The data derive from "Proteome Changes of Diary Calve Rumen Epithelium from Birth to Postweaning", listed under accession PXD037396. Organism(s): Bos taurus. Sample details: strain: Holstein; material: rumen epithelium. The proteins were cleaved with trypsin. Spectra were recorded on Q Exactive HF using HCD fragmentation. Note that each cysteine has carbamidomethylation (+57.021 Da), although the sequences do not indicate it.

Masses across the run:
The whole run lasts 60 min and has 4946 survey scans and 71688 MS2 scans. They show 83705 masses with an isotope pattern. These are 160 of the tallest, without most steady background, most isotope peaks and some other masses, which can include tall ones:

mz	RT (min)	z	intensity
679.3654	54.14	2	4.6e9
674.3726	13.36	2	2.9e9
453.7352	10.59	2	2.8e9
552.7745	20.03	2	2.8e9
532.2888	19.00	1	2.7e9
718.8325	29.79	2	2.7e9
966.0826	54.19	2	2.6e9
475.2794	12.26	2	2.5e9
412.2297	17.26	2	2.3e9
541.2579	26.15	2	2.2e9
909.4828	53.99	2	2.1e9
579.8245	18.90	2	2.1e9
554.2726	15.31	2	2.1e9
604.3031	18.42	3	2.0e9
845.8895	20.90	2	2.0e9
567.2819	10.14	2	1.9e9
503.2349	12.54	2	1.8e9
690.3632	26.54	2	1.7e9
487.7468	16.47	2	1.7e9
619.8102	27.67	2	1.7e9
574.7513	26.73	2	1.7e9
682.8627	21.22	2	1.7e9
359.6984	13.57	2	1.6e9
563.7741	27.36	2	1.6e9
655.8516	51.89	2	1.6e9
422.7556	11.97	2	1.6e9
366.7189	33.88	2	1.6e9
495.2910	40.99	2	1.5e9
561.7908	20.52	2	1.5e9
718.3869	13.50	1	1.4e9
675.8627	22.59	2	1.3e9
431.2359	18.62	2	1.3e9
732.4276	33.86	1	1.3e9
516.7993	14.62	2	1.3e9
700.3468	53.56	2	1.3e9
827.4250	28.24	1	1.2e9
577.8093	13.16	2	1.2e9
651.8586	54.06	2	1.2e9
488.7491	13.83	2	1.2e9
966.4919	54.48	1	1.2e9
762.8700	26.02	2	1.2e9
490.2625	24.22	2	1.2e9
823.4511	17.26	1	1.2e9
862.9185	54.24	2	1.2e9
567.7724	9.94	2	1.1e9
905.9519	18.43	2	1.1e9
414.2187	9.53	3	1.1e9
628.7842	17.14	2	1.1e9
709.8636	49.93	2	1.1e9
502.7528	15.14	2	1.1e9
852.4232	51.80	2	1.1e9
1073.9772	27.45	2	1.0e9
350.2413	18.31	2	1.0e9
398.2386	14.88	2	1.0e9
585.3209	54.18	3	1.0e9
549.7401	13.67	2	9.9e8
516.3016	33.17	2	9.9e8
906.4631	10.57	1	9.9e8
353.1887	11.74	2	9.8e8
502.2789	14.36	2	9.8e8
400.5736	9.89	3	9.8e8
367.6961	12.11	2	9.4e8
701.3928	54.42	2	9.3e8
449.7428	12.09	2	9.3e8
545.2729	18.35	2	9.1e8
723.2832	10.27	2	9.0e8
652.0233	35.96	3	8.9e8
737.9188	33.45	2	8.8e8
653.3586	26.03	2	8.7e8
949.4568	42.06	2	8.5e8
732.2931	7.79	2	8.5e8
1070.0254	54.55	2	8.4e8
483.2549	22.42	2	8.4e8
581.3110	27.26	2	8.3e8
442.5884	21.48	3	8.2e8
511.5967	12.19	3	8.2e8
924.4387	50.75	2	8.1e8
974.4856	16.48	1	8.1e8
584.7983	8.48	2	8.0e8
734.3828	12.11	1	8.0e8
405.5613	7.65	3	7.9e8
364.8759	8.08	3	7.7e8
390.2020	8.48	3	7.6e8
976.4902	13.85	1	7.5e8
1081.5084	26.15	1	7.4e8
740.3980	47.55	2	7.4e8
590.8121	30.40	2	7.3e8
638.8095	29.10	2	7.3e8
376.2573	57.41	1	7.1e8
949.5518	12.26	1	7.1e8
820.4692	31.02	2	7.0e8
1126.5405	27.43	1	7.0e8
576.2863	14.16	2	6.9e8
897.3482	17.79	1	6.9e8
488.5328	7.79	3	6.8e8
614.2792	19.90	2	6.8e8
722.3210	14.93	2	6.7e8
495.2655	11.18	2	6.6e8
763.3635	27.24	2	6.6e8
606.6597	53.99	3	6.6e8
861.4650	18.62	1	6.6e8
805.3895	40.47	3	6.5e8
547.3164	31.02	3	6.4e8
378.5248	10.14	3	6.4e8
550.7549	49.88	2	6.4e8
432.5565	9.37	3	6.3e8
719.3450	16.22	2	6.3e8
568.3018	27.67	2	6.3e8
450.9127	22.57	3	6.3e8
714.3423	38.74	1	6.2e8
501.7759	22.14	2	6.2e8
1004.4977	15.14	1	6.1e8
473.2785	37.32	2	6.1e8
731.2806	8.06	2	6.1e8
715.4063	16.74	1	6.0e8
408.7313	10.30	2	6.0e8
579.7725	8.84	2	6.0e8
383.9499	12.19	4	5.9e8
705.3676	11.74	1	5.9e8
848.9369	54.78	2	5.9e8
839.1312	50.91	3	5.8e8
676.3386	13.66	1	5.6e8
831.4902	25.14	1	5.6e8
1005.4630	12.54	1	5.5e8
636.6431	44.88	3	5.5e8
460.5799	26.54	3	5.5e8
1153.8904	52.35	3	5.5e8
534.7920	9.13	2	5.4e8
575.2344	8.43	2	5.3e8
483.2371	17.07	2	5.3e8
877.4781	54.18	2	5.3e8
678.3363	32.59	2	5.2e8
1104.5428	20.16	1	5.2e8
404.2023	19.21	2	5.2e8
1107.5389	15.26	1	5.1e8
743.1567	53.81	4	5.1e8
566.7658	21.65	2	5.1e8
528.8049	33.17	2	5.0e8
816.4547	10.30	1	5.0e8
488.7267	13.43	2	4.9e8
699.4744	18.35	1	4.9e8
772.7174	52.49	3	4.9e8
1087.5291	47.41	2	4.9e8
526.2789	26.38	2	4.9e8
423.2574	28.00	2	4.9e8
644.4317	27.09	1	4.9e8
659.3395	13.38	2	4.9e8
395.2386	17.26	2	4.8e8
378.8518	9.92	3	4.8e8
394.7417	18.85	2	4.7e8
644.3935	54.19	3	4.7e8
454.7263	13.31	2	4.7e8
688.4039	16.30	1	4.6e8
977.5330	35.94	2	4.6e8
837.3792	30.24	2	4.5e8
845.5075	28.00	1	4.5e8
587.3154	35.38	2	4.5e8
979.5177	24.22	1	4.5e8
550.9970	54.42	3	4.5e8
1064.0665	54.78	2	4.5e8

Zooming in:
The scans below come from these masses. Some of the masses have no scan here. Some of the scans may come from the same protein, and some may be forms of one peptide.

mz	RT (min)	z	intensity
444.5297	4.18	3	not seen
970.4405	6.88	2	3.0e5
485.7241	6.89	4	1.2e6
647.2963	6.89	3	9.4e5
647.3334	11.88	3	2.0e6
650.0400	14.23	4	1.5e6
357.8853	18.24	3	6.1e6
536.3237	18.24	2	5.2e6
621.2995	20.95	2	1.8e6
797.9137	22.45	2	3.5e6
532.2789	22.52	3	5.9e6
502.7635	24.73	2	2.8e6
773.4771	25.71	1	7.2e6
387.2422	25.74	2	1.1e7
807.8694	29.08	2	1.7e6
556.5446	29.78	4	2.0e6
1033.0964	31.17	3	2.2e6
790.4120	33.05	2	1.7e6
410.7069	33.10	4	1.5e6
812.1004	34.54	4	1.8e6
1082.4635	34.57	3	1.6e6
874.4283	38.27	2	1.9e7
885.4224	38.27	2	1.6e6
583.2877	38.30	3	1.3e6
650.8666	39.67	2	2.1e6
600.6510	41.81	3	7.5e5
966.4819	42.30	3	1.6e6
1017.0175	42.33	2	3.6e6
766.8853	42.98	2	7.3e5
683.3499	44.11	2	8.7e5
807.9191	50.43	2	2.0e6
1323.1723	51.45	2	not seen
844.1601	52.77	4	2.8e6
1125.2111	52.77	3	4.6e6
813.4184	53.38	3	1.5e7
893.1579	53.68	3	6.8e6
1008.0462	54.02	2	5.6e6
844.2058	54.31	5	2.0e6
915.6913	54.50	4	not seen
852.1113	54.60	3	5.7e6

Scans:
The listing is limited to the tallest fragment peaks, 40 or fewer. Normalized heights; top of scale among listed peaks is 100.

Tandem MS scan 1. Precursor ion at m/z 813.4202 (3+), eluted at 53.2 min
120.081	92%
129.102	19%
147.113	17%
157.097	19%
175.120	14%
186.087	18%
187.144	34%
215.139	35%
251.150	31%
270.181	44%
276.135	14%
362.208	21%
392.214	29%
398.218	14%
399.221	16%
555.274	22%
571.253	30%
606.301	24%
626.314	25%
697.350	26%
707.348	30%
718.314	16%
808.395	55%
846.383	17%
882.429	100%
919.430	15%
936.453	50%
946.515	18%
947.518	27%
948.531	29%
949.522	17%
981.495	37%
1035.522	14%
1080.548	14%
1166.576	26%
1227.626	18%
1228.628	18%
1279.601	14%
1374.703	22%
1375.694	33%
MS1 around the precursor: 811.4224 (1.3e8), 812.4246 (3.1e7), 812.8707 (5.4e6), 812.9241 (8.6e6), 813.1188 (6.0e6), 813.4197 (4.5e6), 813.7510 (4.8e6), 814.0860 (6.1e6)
Labelled peaks:
* 175.120 = y1+ +R
* 606.301 = y5+
* 707.348 = y6+ +T
* 808.395 = y7+ +T
* 936.453 = y8+ +Q
* 1035.522 = y9+ +V
* 1279.601 = y11+ +DE
* 215.139 = b2+ +TL
* 362.208 = b3+ +F
* 919.430 = y8-NH3+
* 187.144 = a2+
* 270.181 = internal LGV
* 120.081 = imm(F)
Peptide call: TLFLGVTDLQADEVQTTSLCAR, 0.90
Source protein: Collagen alpha-1(XIV) chain (COL14A1, E1BA17)

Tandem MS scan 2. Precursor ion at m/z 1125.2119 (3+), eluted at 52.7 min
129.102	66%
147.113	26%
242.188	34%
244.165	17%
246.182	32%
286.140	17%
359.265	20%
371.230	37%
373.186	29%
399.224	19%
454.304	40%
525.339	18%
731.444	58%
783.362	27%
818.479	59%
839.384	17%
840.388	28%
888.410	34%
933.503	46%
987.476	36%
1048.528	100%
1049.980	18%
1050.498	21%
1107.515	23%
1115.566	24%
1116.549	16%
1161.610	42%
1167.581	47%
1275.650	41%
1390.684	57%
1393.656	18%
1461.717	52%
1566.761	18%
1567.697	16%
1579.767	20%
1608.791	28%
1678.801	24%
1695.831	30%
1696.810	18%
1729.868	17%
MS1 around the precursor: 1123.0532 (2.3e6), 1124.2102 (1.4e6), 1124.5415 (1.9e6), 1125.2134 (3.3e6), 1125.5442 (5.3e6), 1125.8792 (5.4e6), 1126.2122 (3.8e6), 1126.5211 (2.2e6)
Labelled peaks:
* 147.113 = y1+ +K
* 246.182 = y2+ +V
* 359.265 = y3+ +I
* 244.165 = y4++ +Q
* 731.444 = y6+ +PF
* 818.479 = y7+ +S
* 933.503 = y8+ +D
* 1048.528 = y9+ +D
* 1161.610 = y10+ +L
* 1275.650 = y11+ +N
* 1390.684 = y12+ +D
* 1461.717 = y13+ +A
* 1608.791 = y14+ +F
* 1695.831 = y15+ +S
* 242.188 = b2+ +LK
* 371.230 = b3+ +E
* 888.410 = b7+
* 987.476 = b8+ +V
* 1115.566 = b9+ +K
* 1393.656 = b11+ +DY
* 783.362 = b13++ +GD
* 1678.801 = b14+ +L
* 1049.980 = b18++
* 129.102 = y1-H2O+
* 286.140 = internal GDL
* 373.186 = internal PFQ
Peptide call: LKELECDVKDYGDLSFADNLDDSPFQIVK, 0.99
Source protein: Arginase-1 (ARG1, Q2KJ64)

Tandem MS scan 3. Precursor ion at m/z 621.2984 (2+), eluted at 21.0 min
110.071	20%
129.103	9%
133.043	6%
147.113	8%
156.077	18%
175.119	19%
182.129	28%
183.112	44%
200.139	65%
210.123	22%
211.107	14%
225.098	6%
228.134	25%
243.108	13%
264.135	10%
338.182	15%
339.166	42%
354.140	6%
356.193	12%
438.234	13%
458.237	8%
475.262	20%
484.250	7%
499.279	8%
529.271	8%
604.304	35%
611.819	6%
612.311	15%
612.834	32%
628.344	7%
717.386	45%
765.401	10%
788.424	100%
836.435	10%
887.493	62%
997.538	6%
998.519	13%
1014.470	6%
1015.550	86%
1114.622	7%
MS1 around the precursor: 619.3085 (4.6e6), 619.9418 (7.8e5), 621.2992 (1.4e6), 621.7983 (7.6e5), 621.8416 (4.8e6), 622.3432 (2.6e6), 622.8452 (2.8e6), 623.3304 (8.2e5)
Labelled peaks:
* 156.077 = y1+ +H
* 243.108 = y2+ +S
* 484.250 = y4+ +IQ
* 1014.470 = y8+
* 228.134 = b2+ +QV
* 225.098 = y2-H2O+
* 354.140 = y3-NH3+
* 836.435 = y7-H2O+
* 210.123 = b2-H2O+
* 211.107 = b2-NH3+
* 200.139 = a2+
* 110.071 = imm(H)
* 133.043 = imm(C(cam))
Peptide call: QVCEQLIQSH, 0.80
Source protein: Collagen alpha-1(XIV) chain (COL14A1, E1BA17), if the peptide is right

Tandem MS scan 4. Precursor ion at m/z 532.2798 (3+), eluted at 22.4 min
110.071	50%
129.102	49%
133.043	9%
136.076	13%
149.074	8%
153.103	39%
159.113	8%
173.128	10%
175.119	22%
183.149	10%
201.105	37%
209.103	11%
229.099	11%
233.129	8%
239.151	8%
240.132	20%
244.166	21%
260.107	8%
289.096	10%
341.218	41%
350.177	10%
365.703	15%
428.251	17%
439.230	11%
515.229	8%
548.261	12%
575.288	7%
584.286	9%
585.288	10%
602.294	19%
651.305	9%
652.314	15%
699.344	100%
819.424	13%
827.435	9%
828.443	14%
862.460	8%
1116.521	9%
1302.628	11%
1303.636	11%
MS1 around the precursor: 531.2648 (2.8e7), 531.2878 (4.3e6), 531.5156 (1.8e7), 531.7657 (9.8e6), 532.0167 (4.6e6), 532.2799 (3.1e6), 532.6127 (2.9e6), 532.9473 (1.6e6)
Labelled peaks:
* 244.166 = y2+ +PK
* 341.218 = y3+ +P
* 428.251 = y4+ +S
* 819.424 = y7+ +DYL
* 129.102 = y1-H2O+
* 548.261 = b5-H2O+
* 575.288 = b10-H2O++
* 110.071 = imm(H)
* 136.076 = imm(Y)
Peptide call: EGNHKPIDYLSPPK, 0.90
Source protein: Arginase-1 (ARG1, Q2KJ64)

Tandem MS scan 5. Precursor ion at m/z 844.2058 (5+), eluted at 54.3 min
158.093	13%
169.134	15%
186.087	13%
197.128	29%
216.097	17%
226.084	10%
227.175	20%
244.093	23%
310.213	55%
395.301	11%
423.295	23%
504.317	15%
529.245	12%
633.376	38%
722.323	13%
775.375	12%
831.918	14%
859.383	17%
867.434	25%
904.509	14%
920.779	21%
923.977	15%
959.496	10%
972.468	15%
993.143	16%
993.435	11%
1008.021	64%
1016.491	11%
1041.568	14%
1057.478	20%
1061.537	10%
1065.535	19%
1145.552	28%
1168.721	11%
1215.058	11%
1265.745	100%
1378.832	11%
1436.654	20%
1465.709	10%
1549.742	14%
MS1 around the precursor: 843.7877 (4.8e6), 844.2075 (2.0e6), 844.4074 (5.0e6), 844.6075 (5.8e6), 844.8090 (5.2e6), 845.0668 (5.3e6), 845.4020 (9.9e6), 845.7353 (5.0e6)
Labelled peaks:
* 904.509 = y8+
* 1041.568 = y9+ +H
* 923.977 = y16++
* 920.779 = y24+++
* 1016.491 = y27+++ +ASE
* 186.087 = b2+ +NA
* 1057.478 = b9+
* 529.245 = b9++
* 158.093 = a2+
Peptide call: NADEKELQEIASEPDSTHVYNVAEFDLMHTVVESLTR, 0.60
Source protein: Collagen alpha-1(XIV) chain (COL14A1, E1BA17), if the peptide is right
Probable second peptide in the scan: NECDPALALLSDYVLHNSNTMR (3+, m/z 845.07): b2+ 244.093, y6+ 722.323, y7+ 859.383, y8+ 972.468, y12+ 1436.654, y13+ 1549.742

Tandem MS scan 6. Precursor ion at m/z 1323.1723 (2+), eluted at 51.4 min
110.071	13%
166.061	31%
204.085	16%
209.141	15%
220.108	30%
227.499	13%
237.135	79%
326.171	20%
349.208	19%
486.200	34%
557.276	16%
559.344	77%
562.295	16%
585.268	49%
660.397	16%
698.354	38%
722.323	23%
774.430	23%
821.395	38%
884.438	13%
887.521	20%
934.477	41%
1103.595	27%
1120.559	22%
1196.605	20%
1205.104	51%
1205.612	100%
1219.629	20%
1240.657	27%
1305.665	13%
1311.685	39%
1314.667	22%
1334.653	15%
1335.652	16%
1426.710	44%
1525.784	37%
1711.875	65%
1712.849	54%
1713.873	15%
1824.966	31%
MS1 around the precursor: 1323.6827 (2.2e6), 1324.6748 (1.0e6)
Labelled peaks:
* 349.208 = y3+ +TTK
* 559.344 = y5+ +PL
* 660.397 = y6+ +T
* 774.430 = y7+ +N
* 887.521 = y8+ +I
* 1103.595 = y10+ +TD
* 1240.657 = y11+ +H
* 1311.685 = y12+ +A
* 1426.710 = y13+ +D
* 1525.784 = y14+ +V
* 1711.875 = y15+ +W
* 1824.966 = y16+ +I
* 1205.104 = y21++
* 237.135 = b2+ +VH
* 562.295 = b5+ +PDL
* 722.323 = b6+ +C
* 821.395 = b7+ +V
* 934.477 = b8+ +I
* 1120.559 = b9+ +W
* 1219.629 = b10+ +V
* 1334.653 = b11+ +D
* 1196.605 = y21-NH3++
* 209.141 = a2+
* 1314.667 = p-NH3++
* 326.171 = internal PDL
* 486.200 = internal PDLC
* 585.268 = internal PDLCV
* 698.354 = internal PDLCVI
* 110.071 = imm(H)
* 1205.612 = y21++ isotope
* 1335.652 = b11+ isotope
Peptide call: VHPDLCVIWVDAHTDINTPLTTK, 0.99
Source protein: Arginase-1 (ARG1, Q2KJ64)

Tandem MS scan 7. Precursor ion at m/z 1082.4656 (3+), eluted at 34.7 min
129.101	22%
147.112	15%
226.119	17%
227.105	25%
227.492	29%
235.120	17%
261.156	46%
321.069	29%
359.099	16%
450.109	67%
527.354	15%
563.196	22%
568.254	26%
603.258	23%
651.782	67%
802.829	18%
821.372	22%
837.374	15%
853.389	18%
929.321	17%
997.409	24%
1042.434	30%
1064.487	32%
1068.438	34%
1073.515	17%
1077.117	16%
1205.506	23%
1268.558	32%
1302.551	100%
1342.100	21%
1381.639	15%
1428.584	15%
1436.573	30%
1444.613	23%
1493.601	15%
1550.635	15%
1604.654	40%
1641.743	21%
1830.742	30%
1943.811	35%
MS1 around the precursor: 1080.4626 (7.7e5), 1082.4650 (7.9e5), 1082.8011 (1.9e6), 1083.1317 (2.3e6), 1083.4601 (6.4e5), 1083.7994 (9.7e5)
Labelled peaks:
* 147.112 = y1+ +K
* 261.156 = y2+ +N
* 837.374 = y7+
* 997.409 = y8+ +C
* 1068.438 = y9+ +A
* 1205.506 = y10+ +H
* 603.258 = y10++
* 1302.551 = y11+ +P
* 651.782 = y11++
* 1641.743 = y14+ +PEL
* 821.372 = y14++
* 1342.100 = y23++
* 321.069 = b2+ +CC
* 450.109 = b3+ +E
* 563.196 = b4+ +L
* 1444.613 = b12+
* 1604.654 = b13+ +C
* 802.829 = b13++
* 1830.742 = b15+ +PE
* 1943.811 = b16+ +L
* 1436.573 = b24++
* 129.101 = y1-H2O+
* 227.105 = internal PE
* 235.120 = internal PH
Peptide call: CCELPALRDEEACPELPHACSCSEINK, 0.99
Source protein: Collagen alpha-1(XIV) chain (COL14A1, E1BA17)

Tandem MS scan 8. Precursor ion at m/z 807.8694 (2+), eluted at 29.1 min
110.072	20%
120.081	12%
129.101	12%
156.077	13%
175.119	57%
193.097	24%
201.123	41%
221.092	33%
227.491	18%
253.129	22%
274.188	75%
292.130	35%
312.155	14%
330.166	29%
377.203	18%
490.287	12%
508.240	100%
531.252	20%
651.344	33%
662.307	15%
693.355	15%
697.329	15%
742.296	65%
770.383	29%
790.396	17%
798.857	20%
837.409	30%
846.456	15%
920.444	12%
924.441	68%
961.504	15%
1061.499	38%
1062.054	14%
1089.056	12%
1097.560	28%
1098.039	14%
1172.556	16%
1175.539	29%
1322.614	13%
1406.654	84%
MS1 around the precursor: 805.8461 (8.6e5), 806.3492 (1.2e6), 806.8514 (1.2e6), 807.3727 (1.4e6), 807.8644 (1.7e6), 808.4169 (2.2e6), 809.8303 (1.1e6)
Labelled peaks:
* 175.119 = y1+ +R
* 274.188 = y2+ +V
* 651.344 = y5+ +FET
* 837.409 = y7+ +AD
* 924.441 = y8+ +S
* 1061.499 = y9+ +H
* 531.252 = y9++
* 1175.539 = y10+ +N
* 1322.614 = y11+ +F
* 697.329 = y12++ +A
* 221.092 = b2+ +GY
* 292.130 = b3+ +A
* 193.097 = a2+
* 798.857 = p-NH3++
* 201.123 = internal TV
* 312.155 = internal ETV-H2O
* 330.166 = internal ETV
* 110.072 = imm(H)
* 120.081 = imm(F)
Peptide call: GYAFNHSADFETVR isolated at M+1, 0.90
Source protein: Actin-related protein 2 (ACTR2, A7MB62)

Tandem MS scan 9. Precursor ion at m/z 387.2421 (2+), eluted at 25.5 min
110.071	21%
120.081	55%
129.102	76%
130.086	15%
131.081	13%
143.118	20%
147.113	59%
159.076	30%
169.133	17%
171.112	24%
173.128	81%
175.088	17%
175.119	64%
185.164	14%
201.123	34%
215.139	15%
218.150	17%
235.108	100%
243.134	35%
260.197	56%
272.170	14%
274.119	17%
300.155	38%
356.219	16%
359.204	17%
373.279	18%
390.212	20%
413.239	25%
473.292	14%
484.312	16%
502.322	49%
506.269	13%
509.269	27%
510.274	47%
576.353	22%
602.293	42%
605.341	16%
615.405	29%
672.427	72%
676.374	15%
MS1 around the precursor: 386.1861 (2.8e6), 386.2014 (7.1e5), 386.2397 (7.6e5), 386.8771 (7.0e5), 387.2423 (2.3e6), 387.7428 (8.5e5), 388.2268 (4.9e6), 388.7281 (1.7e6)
Labelled peaks:
* 147.113 = y1+ +K
* 260.197 = y2+ +I
* 373.279 = y3+ +I
* 502.322 = y4+ +E
* 615.405 = y5+ +I
* 672.427 = y6+ +G
* 159.076 = b2+ +TG
* 129.102 = y1-H2O+
* 130.086 = y1-NH3+
* 484.312 = y4-H2O+
* 131.081 = a2+
* 300.155 = internal GIE
* 356.219 = internal IEI
* 413.239 = internal GIEI
Peptide call: TGIEIIK, 0.99
Source protein: 60 kDa heat shock protein, mitochondrial (HSPD1, P31081)

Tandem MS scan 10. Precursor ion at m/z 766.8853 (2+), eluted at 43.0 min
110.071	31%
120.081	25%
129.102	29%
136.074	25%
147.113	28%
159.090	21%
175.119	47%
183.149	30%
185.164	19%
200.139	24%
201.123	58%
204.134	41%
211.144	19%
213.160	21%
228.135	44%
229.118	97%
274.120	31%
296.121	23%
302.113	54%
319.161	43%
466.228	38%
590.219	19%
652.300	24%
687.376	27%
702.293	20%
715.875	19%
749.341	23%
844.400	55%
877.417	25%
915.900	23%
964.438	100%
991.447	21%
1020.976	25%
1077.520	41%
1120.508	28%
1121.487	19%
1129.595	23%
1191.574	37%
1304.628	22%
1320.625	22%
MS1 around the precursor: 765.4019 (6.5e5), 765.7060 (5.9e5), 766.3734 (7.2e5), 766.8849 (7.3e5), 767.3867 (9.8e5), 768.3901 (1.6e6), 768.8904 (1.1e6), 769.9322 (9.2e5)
Labelled peaks:
* 147.113 = y1+ +K
* 877.417 = y7+
* 964.438 = y8+ +S
* 1077.520 = y9+ +I
* 1191.574 = y10+ +N
* 1304.628 = y11+ +L
* 229.118 = b2+ +VE
* 129.102 = y1-H2O+
* 201.123 = a2+
Peptide call: VELNISCDNLLDK, 0.99
Source protein: Copine-3 (CPNE3, A5PJY9)

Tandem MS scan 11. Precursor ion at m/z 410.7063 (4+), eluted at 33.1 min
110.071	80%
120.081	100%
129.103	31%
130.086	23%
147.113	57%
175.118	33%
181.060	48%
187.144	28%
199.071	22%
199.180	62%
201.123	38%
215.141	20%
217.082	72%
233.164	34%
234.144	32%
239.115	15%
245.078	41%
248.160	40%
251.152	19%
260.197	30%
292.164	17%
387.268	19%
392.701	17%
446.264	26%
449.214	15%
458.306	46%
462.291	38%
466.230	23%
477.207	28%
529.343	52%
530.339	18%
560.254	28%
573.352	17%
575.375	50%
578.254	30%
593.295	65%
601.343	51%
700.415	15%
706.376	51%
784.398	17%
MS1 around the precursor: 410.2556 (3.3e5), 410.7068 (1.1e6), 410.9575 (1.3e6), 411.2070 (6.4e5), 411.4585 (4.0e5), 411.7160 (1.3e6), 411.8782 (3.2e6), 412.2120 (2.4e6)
Labelled peaks:
* 147.113 = y1+ +K
* 260.197 = y2+ +I
* 446.264 = y4+ +GE
* 292.164 = y5++ +H
* 784.398 = y7+ +SN
* 392.701 = y7++
* 466.230 = y8++ +F
* 245.078 = b2+ +ED
* 129.103 = y1-H2O+
* 130.086 = y1-NH3+
* 477.207 = b4-H2O+
* 578.254 = b5-H2O+
* 217.082 = a2+
* 110.071 = imm(H)
* 120.081 = imm(F)
Peptide call: EDLHTLFSNHGEIK, 0.99
Source protein: Lupus La protein homolog (SSB, P10881)

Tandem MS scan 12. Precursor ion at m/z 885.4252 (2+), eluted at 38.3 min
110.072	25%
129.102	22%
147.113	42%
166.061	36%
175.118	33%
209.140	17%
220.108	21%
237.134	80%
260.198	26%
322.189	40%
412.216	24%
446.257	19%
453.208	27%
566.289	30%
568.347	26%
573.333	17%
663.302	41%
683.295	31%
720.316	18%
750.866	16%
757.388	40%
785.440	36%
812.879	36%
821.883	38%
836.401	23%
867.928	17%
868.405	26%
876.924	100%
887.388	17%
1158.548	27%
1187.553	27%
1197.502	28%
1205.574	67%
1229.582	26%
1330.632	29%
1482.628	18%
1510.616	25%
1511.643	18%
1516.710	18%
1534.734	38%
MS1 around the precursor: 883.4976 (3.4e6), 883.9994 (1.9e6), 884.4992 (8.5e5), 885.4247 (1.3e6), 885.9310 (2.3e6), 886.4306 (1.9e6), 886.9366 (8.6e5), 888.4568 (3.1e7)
Labelled peaks:
* 147.113 = y1+ +K
* 260.198 = y2+ +I
* 573.333 = y5+ +NQA
* 1158.548 = y10+
* 1229.582 = y11+ +A
* 1330.632 = y12+ +T
* 750.866 = y14++ +GL
* 1197.502 = b12+
* 1510.616 = b15+ +NQA
* 129.102 = y1-H2O+
Peptide call: GPDGLTAFEATDNQAIK plus a sodium ion in place of a proton (+21.982 Da), site not determined, 0.40
Source protein: Myotrophin (MTPN, Q3T0F7), if the peptide is right

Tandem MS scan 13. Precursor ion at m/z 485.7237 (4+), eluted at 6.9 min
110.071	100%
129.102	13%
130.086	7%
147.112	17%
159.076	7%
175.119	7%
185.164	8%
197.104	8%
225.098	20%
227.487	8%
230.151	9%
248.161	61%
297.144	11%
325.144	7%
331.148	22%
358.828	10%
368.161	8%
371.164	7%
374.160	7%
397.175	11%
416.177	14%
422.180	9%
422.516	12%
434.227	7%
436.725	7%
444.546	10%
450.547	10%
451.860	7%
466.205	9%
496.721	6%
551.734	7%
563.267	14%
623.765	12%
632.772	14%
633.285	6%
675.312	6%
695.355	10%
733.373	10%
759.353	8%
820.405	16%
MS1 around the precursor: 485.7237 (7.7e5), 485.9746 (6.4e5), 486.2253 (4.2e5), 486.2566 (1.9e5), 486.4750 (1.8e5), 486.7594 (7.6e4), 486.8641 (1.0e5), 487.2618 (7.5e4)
Labelled peaks:
* 147.112 = y1+ +K
* 248.161 = y2+ +T
* 434.227 = y4+ +AD
* 563.267 = y5+ +E
* 733.373 = y7+ +GI
* 820.405 = y8+ +S
* 225.098 = b2+ +HS
* 374.160 = b11+++
* 632.772 = b13++ +SG
* 422.180 = b13+++
* 129.102 = y1-H2O+
* 130.086 = y1-NH3+
* 230.151 = y2-H2O+
* 466.205 = b5-H2O+
* 551.734 = b11-H2O++
* 623.765 = b13-H2O++
* 197.104 = a2+
* 159.076 = internal AS
* 110.071 = imm(H)
* 422.516 = b13+++ isotope
Peptide call: HSTASHSSSHTSGIEADTK, 0.90
Source protein: FERM domain-containing protein 6 (FRMD6, A6QLS6)

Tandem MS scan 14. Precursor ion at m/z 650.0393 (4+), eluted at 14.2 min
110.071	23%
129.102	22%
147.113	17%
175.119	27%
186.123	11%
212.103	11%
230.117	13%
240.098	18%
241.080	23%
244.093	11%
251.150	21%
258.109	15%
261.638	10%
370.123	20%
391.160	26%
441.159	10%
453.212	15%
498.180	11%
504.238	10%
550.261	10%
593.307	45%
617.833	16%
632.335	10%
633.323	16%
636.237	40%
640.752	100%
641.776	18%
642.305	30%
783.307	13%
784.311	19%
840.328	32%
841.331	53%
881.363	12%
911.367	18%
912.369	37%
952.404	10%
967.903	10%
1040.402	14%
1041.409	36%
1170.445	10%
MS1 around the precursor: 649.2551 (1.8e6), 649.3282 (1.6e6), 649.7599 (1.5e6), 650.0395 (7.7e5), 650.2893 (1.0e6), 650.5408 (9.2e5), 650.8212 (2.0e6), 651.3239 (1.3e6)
Labelled peaks:
* 147.113 = y1+ +K
* 881.363 = y8+
* 952.404 = y9+ +A
* 967.903 = y17++
* 251.150 = b2+ +LH
* 453.212 = b4+ +DS
* 550.261 = b5+ +P
* 129.102 = y1-H2O+
* 110.071 = imm(H)
Peptide call: LHDSPLTDENKEHEADTANMSDK, 0.90
Source protein: N-alpha-acetyltransferase 15, NatA auxiliary subunit (NAA15, A0AAA9RY84)
Probable second peptide in the scan: QEEAGFGECDR (2+, m/z 649.26): y1+ 175.119, b2+ 258.109, y5+ 636.237, y6+ 783.307, y7+ 840.328, y8+ 911.367

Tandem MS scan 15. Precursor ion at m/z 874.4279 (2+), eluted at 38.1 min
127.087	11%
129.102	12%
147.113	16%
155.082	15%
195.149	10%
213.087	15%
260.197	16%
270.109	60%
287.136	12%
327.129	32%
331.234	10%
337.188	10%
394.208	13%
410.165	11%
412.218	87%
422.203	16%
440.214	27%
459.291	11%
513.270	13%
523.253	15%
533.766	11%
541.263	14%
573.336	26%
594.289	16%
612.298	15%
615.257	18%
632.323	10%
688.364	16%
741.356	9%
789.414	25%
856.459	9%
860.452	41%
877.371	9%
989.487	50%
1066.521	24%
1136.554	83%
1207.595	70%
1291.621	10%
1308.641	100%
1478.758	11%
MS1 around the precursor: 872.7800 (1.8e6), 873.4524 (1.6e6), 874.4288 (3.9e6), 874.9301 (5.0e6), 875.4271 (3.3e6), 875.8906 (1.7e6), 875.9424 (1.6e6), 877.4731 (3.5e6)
Labelled peaks:
* 147.113 = y1+ +K
* 260.197 = y2+ +I
* 331.234 = y3+ +A
* 459.291 = y4+ +Q
* 573.336 = y5+ +N
* 688.364 = y6+ +D
* 789.414 = y7+ +T
* 860.452 = y8+ +A
* 989.487 = y9+ +E
* 1136.554 = y10+ +F
* 1207.595 = y11+ +A
* 1308.641 = y12+ +T
* 1478.758 = y14+ +GL
* 155.082 = b2+ +GP
* 270.109 = b3+ +D
* 327.129 = b4+ +G
* 440.214 = b5+ +L
* 541.263 = b6+ +T
* 612.298 = b7+ +A
* 129.102 = y1-H2O+
* 1291.621 = y12-NH3+
* 422.203 = b5-H2O+
* 523.253 = b6-H2O+
* 594.289 = b7-H2O+
* 741.356 = b8-H2O+
* 127.087 = a2+
* 412.218 = a5+
* 513.270 = a6+
* 213.087 = internal PD
Peptide call: GPDGLTAFEATDNQAIK, 0.99
Source protein: Myotrophin (MTPN, Q3T0F7)

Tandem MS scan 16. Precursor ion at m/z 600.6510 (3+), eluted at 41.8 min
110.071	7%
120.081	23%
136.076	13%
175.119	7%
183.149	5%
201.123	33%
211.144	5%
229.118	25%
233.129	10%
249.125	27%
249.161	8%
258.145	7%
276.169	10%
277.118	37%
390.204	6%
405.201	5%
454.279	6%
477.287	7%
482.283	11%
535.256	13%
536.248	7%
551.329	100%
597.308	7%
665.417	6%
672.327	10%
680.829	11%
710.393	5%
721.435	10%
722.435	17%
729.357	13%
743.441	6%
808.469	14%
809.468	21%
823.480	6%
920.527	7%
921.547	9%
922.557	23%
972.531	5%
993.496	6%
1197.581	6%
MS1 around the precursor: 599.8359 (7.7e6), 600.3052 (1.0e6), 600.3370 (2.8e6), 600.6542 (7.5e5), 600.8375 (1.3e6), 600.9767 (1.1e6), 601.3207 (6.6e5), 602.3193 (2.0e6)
Labelled peaks:
* 175.119 = y1+ +R
* 482.283 = y4+ +HVA
* 597.308 = y5+ +N(+0.98)
* 710.393 = y6+ +I
* 823.480 = y7+ +I
* 920.527 = y8+ +P
* 233.129 = y4-NH3++
* 249.161 = a2+
* 110.071 = imm(H)
* 120.081 = imm(F)
* 136.076 = imm(Y)
Peptide call: LYGPTNFSPIIN(+0.98)HVAR, 0.90
Source protein: Copine-3 (CPNE3, A5PJY9)

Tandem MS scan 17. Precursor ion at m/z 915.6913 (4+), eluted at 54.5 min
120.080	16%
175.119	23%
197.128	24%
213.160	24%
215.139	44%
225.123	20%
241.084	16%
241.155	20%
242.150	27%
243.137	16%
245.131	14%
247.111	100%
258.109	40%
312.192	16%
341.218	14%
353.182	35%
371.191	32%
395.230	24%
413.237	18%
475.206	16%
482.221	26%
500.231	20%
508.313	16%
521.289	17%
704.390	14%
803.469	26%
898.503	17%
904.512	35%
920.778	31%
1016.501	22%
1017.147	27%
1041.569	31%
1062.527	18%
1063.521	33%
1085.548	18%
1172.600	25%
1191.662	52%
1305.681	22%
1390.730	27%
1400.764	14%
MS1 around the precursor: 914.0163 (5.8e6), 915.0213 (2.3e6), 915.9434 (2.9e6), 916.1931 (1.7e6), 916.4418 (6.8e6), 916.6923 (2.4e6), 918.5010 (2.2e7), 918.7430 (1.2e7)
Labelled peaks:
* 175.119 = y1+ +R
* 704.390 = y6+
* 803.469 = y7+ +V
* 904.512 = y8+ +T
* 1041.569 = y9+ +H
* 521.289 = y9++
* 1172.600 = y10+ +M
* 1062.527 = y18++
* 920.778 = y24+++
* 1016.501 = y27+++ +ASE
* 243.137 = b2+ +EL
* 371.191 = b3+ +Q
* 500.231 = b4+ +E
* 225.123 = b2-H2O+
* 353.182 = b3-H2O+
* 482.221 = b4-H2O+
* 215.139 = a2+
* 242.150 = internal LQ
* 245.131 = internal LM
* 258.109 = internal QE
* 120.080 = imm(F)
Peptide call: ELQEIASEPDSTHVYNVAEFDLMHTVVESLTR, 0.90
Source protein: Collagen alpha-1(XIV) chain (COL14A1, E1BA17)

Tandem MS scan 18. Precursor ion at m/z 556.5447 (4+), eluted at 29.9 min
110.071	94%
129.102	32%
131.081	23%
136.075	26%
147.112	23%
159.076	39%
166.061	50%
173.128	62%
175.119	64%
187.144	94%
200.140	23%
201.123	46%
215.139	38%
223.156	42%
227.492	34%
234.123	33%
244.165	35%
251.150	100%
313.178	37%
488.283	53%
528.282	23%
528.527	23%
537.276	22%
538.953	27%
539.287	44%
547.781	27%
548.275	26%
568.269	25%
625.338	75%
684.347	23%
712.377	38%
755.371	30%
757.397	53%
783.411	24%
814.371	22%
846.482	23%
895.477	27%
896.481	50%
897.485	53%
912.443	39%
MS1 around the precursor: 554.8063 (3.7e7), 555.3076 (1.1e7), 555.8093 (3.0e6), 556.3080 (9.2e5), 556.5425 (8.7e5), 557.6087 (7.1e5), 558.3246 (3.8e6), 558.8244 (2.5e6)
Labelled peaks:
* 175.119 = y1+ +R
* 488.283 = y4+ +ELA
* 625.338 = y5+ +H
* 313.178 = y5++
* 538.953 = y14+++
* 251.150 = b2+ +LH
* 223.156 = a2+
* 110.071 = imm(H)
* 539.287 = y14+++ isotope
Peptide call: LHLGSTPHNLTEANIHELAR, 0.90
Source protein: vesicle-fusing ATPase (VPS4A, G3X8E2)

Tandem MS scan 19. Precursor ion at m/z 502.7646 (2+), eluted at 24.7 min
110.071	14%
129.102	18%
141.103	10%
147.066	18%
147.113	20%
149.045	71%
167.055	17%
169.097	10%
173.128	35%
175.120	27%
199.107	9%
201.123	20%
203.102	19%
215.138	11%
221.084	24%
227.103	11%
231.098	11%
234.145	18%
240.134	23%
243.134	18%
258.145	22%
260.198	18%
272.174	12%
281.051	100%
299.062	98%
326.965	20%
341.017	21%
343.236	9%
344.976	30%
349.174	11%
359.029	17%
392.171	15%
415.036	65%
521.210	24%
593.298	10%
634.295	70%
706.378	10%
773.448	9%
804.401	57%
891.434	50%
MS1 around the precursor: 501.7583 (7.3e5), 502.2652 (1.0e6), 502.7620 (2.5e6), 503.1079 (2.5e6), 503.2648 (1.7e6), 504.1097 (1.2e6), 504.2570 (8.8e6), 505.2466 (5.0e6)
Labelled peaks:
* 175.120 = y1+ +R
* 392.171 = y3+ +CG
* 521.210 = y4+ +E
* 634.295 = y5+ +L
* 804.401 = y7+ +GI
* 891.434 = y8+ +S
* 201.123 = b2+ +LS
* 258.145 = b3+ +G
* 240.134 = b3-H2O+
* 173.128 = a2+
Peptide call: LSGILECGR, 0.90

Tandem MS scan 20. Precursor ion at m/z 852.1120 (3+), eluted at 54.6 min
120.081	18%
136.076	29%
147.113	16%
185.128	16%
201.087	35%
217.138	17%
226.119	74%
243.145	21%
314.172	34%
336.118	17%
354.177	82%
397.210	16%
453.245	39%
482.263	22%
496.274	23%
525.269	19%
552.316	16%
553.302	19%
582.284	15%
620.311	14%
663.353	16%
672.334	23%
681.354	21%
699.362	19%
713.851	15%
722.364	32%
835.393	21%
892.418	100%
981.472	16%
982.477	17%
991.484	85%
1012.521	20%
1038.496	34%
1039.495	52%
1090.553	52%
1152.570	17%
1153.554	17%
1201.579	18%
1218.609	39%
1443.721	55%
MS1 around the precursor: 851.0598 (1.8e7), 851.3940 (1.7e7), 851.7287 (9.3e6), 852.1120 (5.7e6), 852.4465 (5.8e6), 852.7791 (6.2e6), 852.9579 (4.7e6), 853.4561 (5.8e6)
Labelled peaks:
* 147.113 = y1+ +K
* 525.269 = y4+ +NTY
* 672.334 = y5+ +F
* 835.393 = y6+ +Y
* 892.418 = y7+ +G
* 991.484 = y8+ +V
* 1090.553 = y9+ +V
* 1218.609 = y10+ +Q
* 1443.721 = y12+ +PQ
* 722.364 = y12++
* 201.087 = b2+ +EA
* 314.172 = b3+ +L
* 699.362 = b7+
* 1012.521 = b10+ +LAE
* 1201.579 = y10-NH3+
* 713.851 = y12-NH3++
* 582.284 = b6-H2O+
* 681.354 = b7-H2O+
* 185.128 = internal AL
* 226.119 = internal PQ
* 354.177 = internal PQQ
* 397.210 = internal AEVP
* 453.245 = internal VPQQ
* 552.316 = internal PQQVV
* 120.081 = imm(F)
* 136.076 = imm(Y)
Peptide call: EALAQSVLAEVPQQVVGYFNTYK, 0.99
Source protein: Copine-3 (CPNE3, A5PJY9)

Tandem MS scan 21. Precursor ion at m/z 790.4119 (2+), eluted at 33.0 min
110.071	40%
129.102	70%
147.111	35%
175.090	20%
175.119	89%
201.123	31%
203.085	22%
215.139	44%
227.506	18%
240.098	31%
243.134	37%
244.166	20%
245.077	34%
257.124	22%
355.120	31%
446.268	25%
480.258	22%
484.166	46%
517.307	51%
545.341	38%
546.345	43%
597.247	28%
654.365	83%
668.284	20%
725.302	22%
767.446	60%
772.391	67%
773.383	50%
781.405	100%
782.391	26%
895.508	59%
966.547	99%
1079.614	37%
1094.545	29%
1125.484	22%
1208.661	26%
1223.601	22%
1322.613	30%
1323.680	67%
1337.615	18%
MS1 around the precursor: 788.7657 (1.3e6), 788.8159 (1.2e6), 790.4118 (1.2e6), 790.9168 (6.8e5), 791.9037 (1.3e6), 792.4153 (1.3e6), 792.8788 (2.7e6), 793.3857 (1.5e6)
Labelled peaks:
* 175.119 = y1+ +R
* 446.268 = y4+ +SLA
* 517.307 = y5+ +A
* 654.365 = y6+ +H
* 767.446 = y7+ +L
* 895.508 = y8+ +Q
* 966.547 = y9+ +A
* 1079.614 = y10+ +L
* 1208.661 = y11+ +E
* 1323.680 = y12+ +D
* 257.124 = b2+ +QQ
* 240.098 = b2-NH3+
* 355.120 = b3-NH3+
* 484.166 = b4-NH3+
* 597.247 = b5-NH3+
* 668.284 = b6-NH3+
* 781.405 = p-H2O++
* 201.123 = internal SL
* 215.139 = internal EL-CO
* 243.134 = internal EL
* 245.077 = internal DE
* 110.071 = imm(H)
Peptide call: QQDELAQLHASLAR, 0.99
Source protein: Nuclear mitotic apparatus protein 1 (NUMA1, A0ABI0P0E9)

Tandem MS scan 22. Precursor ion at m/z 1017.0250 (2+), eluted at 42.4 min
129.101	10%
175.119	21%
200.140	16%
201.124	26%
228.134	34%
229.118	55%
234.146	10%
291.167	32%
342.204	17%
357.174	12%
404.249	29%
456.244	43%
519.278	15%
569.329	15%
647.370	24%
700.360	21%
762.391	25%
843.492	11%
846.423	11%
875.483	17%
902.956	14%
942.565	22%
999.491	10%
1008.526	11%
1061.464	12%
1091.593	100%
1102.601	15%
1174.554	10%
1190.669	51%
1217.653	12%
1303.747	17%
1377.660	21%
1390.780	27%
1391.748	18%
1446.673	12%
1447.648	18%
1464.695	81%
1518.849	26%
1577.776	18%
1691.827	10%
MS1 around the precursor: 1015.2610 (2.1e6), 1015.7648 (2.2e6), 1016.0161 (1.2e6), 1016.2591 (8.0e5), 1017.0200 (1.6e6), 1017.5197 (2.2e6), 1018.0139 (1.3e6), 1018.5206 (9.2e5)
Compared with scan 10, this peptide measures about 500.28 Da heavier. The peaks in common include that scan's b2+. Moved by the same mass: scan 10's y8+ to 1464.695 (y13+ here), y9+ to 1577.776 (y14+ here), y10+ to 1691.827 (y15+ here).
Labelled peaks:
* 234.146 = y2+ +SK
* 291.167 = y3+ +G
* 404.249 = y4+ +I
* 519.278 = y5+ +D
* 647.370 = y6+ +K
* 762.391 = y7+ +D
* 875.483 = y8+ +L
* 1102.601 = y10+ +NL
* 1217.653 = y11+ +D
* 1377.660 = y12+ +C
* 1464.695 = y13+ +S
* 1577.776 = y14+ +I
* 1691.827 = y15+ +N
* 846.423 = y15++
* 902.956 = y16++ +L
* 229.118 = b2+ +VE
* 342.204 = b3+ +L
* 456.244 = b4+ +N
* 569.329 = b5+ +I
* 129.101 = y1-H2O+
* 1446.673 = y13-H2O+
* 1447.648 = y13-NH3+
* 201.124 = a2+
* 200.140 = internal LN-CO
* 228.134 = internal LN
* 357.174 = internal ELN
Peptide call: VELNISCDNLLDKDIGSK, 0.90
Source protein: Copine-3 (CPNE3, A5PJY9)

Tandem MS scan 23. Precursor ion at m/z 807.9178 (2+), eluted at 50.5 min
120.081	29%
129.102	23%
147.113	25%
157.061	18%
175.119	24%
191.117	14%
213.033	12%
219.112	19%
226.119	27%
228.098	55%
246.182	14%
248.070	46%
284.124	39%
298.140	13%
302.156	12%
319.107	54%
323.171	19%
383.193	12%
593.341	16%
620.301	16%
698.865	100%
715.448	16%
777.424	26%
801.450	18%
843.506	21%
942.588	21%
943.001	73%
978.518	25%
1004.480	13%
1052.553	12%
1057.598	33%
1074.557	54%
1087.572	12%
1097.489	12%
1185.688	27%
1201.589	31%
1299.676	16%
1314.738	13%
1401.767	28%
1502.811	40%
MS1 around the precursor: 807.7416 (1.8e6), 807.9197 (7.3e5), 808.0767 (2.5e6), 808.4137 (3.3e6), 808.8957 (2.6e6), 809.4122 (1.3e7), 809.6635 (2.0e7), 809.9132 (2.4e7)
Labelled peaks:
* 147.113 = y1+ +K
* 246.182 = y2+ +V
* 777.424 = y6+
* 1074.557 = y9+ +PAE
* 1299.676 = y11+ +PQ
* 698.865 = y12++ +P
* 219.112 = b2+ +FA
* 129.102 = y1-H2O+
* 191.117 = a2+
* 298.140 = internal PAE
* 323.171 = internal PPQ
* 620.301 = internal PPQPAE
* 120.081 = imm(F)
Peptide call: FAPPQPAEPWTFVK, 0.90
Source protein: Carboxylic ester hydrolase (BREH1, F6RL89)

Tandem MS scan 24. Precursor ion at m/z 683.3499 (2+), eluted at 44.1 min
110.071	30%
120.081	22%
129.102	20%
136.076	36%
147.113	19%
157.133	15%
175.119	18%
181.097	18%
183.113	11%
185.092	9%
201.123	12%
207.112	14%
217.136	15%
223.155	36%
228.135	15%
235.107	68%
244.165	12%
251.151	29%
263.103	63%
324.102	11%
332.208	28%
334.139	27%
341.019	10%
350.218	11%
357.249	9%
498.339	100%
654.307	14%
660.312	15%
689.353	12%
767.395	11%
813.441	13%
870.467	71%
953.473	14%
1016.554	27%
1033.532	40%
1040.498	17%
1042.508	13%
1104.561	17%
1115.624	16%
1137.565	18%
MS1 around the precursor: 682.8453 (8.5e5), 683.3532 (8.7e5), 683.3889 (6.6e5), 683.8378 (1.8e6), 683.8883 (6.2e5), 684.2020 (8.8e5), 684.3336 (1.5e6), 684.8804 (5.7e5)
Labelled peaks: no assignments
Peptide call: not identified

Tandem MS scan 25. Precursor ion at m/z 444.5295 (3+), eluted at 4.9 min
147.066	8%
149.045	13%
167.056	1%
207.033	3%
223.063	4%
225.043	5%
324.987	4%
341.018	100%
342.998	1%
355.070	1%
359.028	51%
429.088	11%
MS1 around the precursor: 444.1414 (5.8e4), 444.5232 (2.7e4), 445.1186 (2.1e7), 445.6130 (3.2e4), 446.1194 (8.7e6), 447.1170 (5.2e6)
Labelled peaks: no assignments
Peptide call: no confident match

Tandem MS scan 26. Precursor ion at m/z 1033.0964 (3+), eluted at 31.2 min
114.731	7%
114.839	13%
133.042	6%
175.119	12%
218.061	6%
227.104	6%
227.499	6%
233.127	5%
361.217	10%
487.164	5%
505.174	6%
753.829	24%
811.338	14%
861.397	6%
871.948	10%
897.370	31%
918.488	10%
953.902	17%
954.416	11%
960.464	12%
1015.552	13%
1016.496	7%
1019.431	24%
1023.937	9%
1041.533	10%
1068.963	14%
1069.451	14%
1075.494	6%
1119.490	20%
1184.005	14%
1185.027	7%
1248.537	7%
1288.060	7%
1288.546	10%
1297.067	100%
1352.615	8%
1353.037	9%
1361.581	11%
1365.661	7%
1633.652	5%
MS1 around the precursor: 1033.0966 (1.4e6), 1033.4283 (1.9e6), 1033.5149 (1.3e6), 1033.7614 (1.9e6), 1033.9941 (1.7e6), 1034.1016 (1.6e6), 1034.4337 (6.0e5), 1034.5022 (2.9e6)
Labelled peaks:
* 175.119 = y1+ +R
* 861.397 = y9+
* 960.464 = y10+ +V
* 1075.494 = y11+ +D
* 753.829 = y14++ +CRD
* 811.338 = y15++ +D
* 897.370 = y17++ +GD
* 953.902 = y18++ +I
* 1019.431 = y19++ +M
* 1068.963 = y20++ +V
* 1119.490 = y21++ +T
* 1184.005 = y22++ +E
* 1248.537 = y23++ +E
* 1297.067 = y24++ +P
* 505.174 = b5+
* 1361.581 = b13+
* 1288.060 = y24-H2O++
* 1288.546 = y24-NH3++
* 487.164 = b5-H2O+
* 218.061 = internal GC
* 227.104 = internal EP
* 133.042 = imm(C(cam))
Peptide call: GTGCEPEETVMIGDDCRDDVGGAQNAGMR, 0.99
Source protein: Haloacid dehalogenase-like hydrolase domain-containing protein 2 (HDHD2, Q3ZCH9)

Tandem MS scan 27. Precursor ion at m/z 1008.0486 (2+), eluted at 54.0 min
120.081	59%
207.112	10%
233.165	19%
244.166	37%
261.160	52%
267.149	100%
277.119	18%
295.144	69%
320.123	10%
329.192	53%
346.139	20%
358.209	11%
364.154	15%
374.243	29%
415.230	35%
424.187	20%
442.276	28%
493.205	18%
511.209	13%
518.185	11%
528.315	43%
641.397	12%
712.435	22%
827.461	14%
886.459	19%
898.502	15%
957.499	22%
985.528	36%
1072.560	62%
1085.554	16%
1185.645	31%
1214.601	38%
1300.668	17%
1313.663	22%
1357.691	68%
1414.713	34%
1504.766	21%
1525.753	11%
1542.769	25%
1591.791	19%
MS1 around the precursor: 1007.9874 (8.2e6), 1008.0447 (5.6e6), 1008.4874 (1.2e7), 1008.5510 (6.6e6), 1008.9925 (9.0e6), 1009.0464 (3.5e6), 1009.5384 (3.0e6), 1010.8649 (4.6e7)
Labelled peaks:
* 329.192 = y3+ +PGR
* 442.276 = y4+ +I
* 886.459 = y8+
* 957.499 = y9+ +A
* 1085.554 = y10+ +Q
* 1214.601 = y11+ +E
* 1313.663 = y12+ +V
* 1414.713 = y13+ +T
* 1542.769 = y14+ +Q
* 261.160 = b2+ +LF
* 374.243 = b3+ +L
* 1525.753 = y14-NH3+
* 233.165 = a2+
* 120.081 = imm(F)
Peptide call: LFLVQTVEQASLEDIPGR, 0.99
Source protein: Latexin (LXN, A0AAA9T613)

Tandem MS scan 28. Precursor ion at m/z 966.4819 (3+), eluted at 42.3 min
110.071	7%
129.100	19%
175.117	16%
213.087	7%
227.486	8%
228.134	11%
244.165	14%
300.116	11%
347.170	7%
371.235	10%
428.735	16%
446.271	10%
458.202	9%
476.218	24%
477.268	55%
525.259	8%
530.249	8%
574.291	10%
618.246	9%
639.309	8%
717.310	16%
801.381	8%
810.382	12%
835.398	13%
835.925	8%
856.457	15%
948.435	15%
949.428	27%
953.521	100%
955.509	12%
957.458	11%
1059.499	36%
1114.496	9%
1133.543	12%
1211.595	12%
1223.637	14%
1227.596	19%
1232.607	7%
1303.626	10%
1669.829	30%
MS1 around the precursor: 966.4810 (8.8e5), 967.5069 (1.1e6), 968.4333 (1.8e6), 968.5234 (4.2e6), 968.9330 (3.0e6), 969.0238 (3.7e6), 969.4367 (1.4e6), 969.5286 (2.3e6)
Labelled peaks:
* 175.117 = y1+ +R
* 371.235 = y3+ +PV
* 856.457 = y7+
* 428.735 = y7++
* 953.521 = y8+ +P
* 477.268 = y8++
* 1223.637 = y11+ +GNV
* 1669.829 = y15+
* 347.170 = b3+ +SMK
* 476.218 = b4+ +E
* 801.381 = b7+ +PLD
* 1114.496 = b10+ +AQN
* 1227.596 = b11+ +I
* 458.202 = b4-H2O+
* 1303.626 = b24-NH3++
* 213.087 = internal PD
* 228.134 = internal NI
* 300.116 = internal PDS
* 525.259 = internal PLDAQ
* 618.246 = internal PDSFGN
* 639.309 = internal PLDAQN
Peptide call: SMKEPLDAQNIPDSFGNVPPEMKPVR isolated at M+1, 0.90
Source protein: Latexin (LXN, A0AAA9T613)

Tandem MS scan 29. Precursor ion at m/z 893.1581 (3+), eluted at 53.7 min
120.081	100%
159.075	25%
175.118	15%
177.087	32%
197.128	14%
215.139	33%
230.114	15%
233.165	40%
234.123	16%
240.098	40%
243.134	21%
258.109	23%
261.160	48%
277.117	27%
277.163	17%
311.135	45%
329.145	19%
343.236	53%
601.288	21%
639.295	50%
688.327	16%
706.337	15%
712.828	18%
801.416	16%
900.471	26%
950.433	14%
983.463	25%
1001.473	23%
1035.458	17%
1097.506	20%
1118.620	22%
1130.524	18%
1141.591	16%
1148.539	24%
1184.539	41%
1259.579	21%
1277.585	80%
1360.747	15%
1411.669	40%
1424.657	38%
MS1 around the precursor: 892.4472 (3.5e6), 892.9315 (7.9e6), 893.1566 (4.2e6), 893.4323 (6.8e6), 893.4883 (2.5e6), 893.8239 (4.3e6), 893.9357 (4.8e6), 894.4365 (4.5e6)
Labelled peaks:
* 343.236 = y3+ +PVK
* 1118.620 = y21++
* 258.109 = b2+ +EQ
* 329.145 = b3+ +A
* 240.098 = b2-H2O+
* 311.135 = b3-H2O+
* 230.114 = a2+
Peptide call: EQALSALQLEHTSTQALASELLPVK, 0.60
Source protein: Nuclear mitotic apparatus protein 1 (NUMA1, A0ABI0P0E9), if the peptide is right
Probable second peptide in the scan: ELAEEKETAFEFLASA (2+, m/z 892.93): y2+ 177.087, b2+ 243.134, b9+ 1001.473, b10+ 1148.539, b11+ 1277.585, b12+ 1424.657

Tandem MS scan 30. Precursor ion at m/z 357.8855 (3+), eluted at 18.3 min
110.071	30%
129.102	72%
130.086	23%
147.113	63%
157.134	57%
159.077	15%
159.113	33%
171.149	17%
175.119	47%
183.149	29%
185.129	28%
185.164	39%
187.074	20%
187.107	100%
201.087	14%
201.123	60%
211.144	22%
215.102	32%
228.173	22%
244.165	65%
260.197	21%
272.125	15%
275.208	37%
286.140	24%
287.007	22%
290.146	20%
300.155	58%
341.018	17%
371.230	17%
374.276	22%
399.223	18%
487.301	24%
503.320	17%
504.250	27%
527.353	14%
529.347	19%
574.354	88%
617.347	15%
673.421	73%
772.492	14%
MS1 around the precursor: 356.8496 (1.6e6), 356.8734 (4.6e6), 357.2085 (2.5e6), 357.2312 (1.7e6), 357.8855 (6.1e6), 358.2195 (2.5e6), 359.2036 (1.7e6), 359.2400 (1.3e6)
Labelled peaks:
* 147.113 = y1+ +K
* 275.208 = y2+ +K
* 374.276 = y3+ +V
* 503.320 = y4+ +E
* 574.354 = y5+ +A
* 673.421 = y6+ +V
* 772.492 = y7+ +V
* 185.129 = b2+ +LA
* 300.155 = b3+ +D
* 399.223 = b4+ +V
* 129.102 = y1-H2O+
* 130.086 = y1-NH3+
* 157.134 = a2+
* 371.230 = a4+
* 286.140 = internal ADV
Peptide call: LADVVAEVKK, 0.99
Source protein: Arginase-1 (ARG1, Q2KJ64)

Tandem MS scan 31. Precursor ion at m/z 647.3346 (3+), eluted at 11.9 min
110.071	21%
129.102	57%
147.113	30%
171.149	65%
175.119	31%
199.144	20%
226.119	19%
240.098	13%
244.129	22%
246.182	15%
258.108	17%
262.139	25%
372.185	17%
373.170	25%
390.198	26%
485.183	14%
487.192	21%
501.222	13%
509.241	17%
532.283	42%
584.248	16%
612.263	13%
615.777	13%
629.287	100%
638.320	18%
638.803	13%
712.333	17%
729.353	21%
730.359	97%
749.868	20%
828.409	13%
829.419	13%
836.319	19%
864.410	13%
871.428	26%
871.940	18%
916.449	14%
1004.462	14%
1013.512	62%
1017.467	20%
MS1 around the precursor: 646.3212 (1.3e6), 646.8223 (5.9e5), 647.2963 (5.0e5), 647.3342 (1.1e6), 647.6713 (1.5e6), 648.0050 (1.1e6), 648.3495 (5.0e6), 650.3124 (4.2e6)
Labelled peaks:
* 147.113 = y1+ +K
* 246.182 = y2+ +V
* 730.359 = y6+
* 829.419 = y7+ +V
* 916.449 = y8+ +S
* 1013.512 = y9+ +P
* 749.868 = y14++
* 871.428 = y16++ +DK
* 199.144 = b2+ +VV
* 129.102 = y1-H2O+
* 171.149 = a2+
* 372.185 = internal ENK
* 485.183 = internal PEEE
Peptide call: VVDKGGENKPSVPEEEVK, 0.90
Source protein: Collagen alpha-1(XIV) chain (COL14A1, E1BA17)

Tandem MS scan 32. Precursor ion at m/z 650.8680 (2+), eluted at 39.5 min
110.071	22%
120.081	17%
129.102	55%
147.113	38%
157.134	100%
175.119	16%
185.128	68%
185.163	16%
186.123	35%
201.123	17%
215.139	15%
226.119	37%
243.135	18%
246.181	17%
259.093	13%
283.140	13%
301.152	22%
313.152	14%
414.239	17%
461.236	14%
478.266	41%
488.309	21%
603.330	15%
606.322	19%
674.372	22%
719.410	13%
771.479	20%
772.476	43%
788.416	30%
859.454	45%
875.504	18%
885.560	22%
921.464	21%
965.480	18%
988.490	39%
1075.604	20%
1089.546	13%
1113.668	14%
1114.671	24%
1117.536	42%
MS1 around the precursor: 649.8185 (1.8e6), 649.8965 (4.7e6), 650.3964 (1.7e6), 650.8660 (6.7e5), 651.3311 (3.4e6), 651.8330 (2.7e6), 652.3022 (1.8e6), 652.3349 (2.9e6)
Labelled peaks:
* 147.113 = y1+ +K
* 478.266 = y4+ +PFS
* 606.322 = y6+ +GA
* 719.410 = y7+ +I
* 875.504 = y9+ +GV
* 1075.604 = y11+ +SI
* 226.119 = b2+ +PQ
* 313.152 = b3+ +S
* 129.102 = y1-H2O+
* 461.236 = y4-NH3+
* 120.081 = imm(F)
Peptide call: PQSIGVIGAPFSK, 0.99
Source protein: Arginase-1 (ARG1, Q2KJ64)

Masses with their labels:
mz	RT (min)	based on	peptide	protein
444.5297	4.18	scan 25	unknown	-
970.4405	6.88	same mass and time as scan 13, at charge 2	HSTASHSSSHTSGIEADTK	FRMD6
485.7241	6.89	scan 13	HSTASHSSSHTSGIEADTK	FRMD6
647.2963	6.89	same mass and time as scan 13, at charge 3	HSTASHSSSHTSGIEADTK	FRMD6
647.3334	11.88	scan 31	VVDKGGENKPSVPEEEVK	COL14A1
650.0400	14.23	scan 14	LHDSPLTDENKEHEADTANMSDK	NAA15
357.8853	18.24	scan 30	LADVVAEVKK	ARG1
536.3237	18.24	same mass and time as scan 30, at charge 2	LADVVAEVKK	ARG1
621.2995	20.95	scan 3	QVCEQLIQSH (uncertain)	COL14A1, if the peptide is right
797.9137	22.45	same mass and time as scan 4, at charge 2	EGNHKPIDYLSPPK	ARG1
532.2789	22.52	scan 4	EGNHKPIDYLSPPK	ARG1
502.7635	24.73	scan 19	LSGILECGR	-
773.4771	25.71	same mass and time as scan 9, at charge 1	TGIEIIK	HSPD1
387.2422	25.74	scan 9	TGIEIIK	HSPD1
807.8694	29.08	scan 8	GYAFNHSADFETVR isolated at M+1	ACTR2
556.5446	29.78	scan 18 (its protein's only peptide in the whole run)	LHLGSTPHNLTEANIHELAR	VPS4A (rests on one peptide)
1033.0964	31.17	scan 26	GTGCEPEETVMIGDDCRDDVGGAQNAGMR	HDHD2
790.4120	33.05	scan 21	QQDELAQLHASLAR	NUMA1
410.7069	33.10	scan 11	EDLHTLFSNHGEIK	SSB
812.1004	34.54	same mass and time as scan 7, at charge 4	CCELPALRDEEACPELPHACSCSEINK	COL14A1
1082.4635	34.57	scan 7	CCELPALRDEEACPELPHACSCSEINK	COL14A1
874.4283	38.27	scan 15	GPDGLTAFEATDNQAIK	MTPN
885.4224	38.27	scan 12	GPDGLTAFEATDNQAIK with a sodium ion in place of a proton (+21.982 Da) (unlocalised) (only a guess)	MTPN, if the peptide is right
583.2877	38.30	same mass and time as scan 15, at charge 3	GPDGLTAFEATDNQAIK	MTPN
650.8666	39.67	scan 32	PQSIGVIGAPFSK	ARG1
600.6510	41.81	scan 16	LYGPTNFSPIIN(+0.98)HVAR	CPNE3
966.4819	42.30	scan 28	SMKEPLDAQNIPDSFGNVPPEMKPVR isolated at M+1	LXN
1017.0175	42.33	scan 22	VELNISCDNLLDKDIGSK	CPNE3
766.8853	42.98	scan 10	VELNISCDNLLDK	CPNE3
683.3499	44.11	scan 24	unknown	-
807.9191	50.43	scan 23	FAPPQPAEPWTFVK	BREH1
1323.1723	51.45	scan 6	VHPDLCVIWVDAHTDINTPLTTK	ARG1
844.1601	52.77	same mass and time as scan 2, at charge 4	LKELECDVKDYGDLSFADNLDDSPFQIVK	ARG1
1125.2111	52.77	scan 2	LKELECDVKDYGDLSFADNLDDSPFQIVK	ARG1
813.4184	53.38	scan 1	TLFLGVTDLQADEVQTTSLCAR	COL14A1
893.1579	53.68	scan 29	EQALSALQLEHTSTQALASELLPVK (uncertain)	NUMA1, if the peptide is right
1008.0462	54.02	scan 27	LFLVQTVEQASLEDIPGR	LXN
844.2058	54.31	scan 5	NADEKELQEIASEPDSTHVYNVAEFDLMHTVVESLTR (uncertain)	COL14A1, if the peptide is right
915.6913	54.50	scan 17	ELQEIASEPDSTHVYNVAEFDLMHTVVESLTR	COL14A1
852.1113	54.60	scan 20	EALAQSVLAEVPQQVVGYFNTYK	CPNE3

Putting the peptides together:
- Scans 1, 7, 17 and 31: 4 peptides of Collagen alpha-1(XIV) chain (COL14A1, E1BA17). These scans cover residues 139-156, 309-340, 926-947 and 1441-1467 of its 1789 residues. Scans 3 and 5 may belong here too.
- Scans 2, 4, 6, 30 and 32: 5 peptides of Arginase-1 (ARG1, Q2KJ64). These scans cover residues 5-17, 40-68, 80-89, 114-136 and 309-322 of its 322 residues.
- Scans 10, 16, 20 and 22: 4 peptides of Copine-3 (CPNE3, A5PJY9). These scans cover residues 9-26, 391-406 and 501-523 of its 533 residues.
- Scans 27 and 28: 2 peptides of Latexin (LXN, A0AAA9T613). These scans cover residues 31-48 and 112-137 of its 212 residues.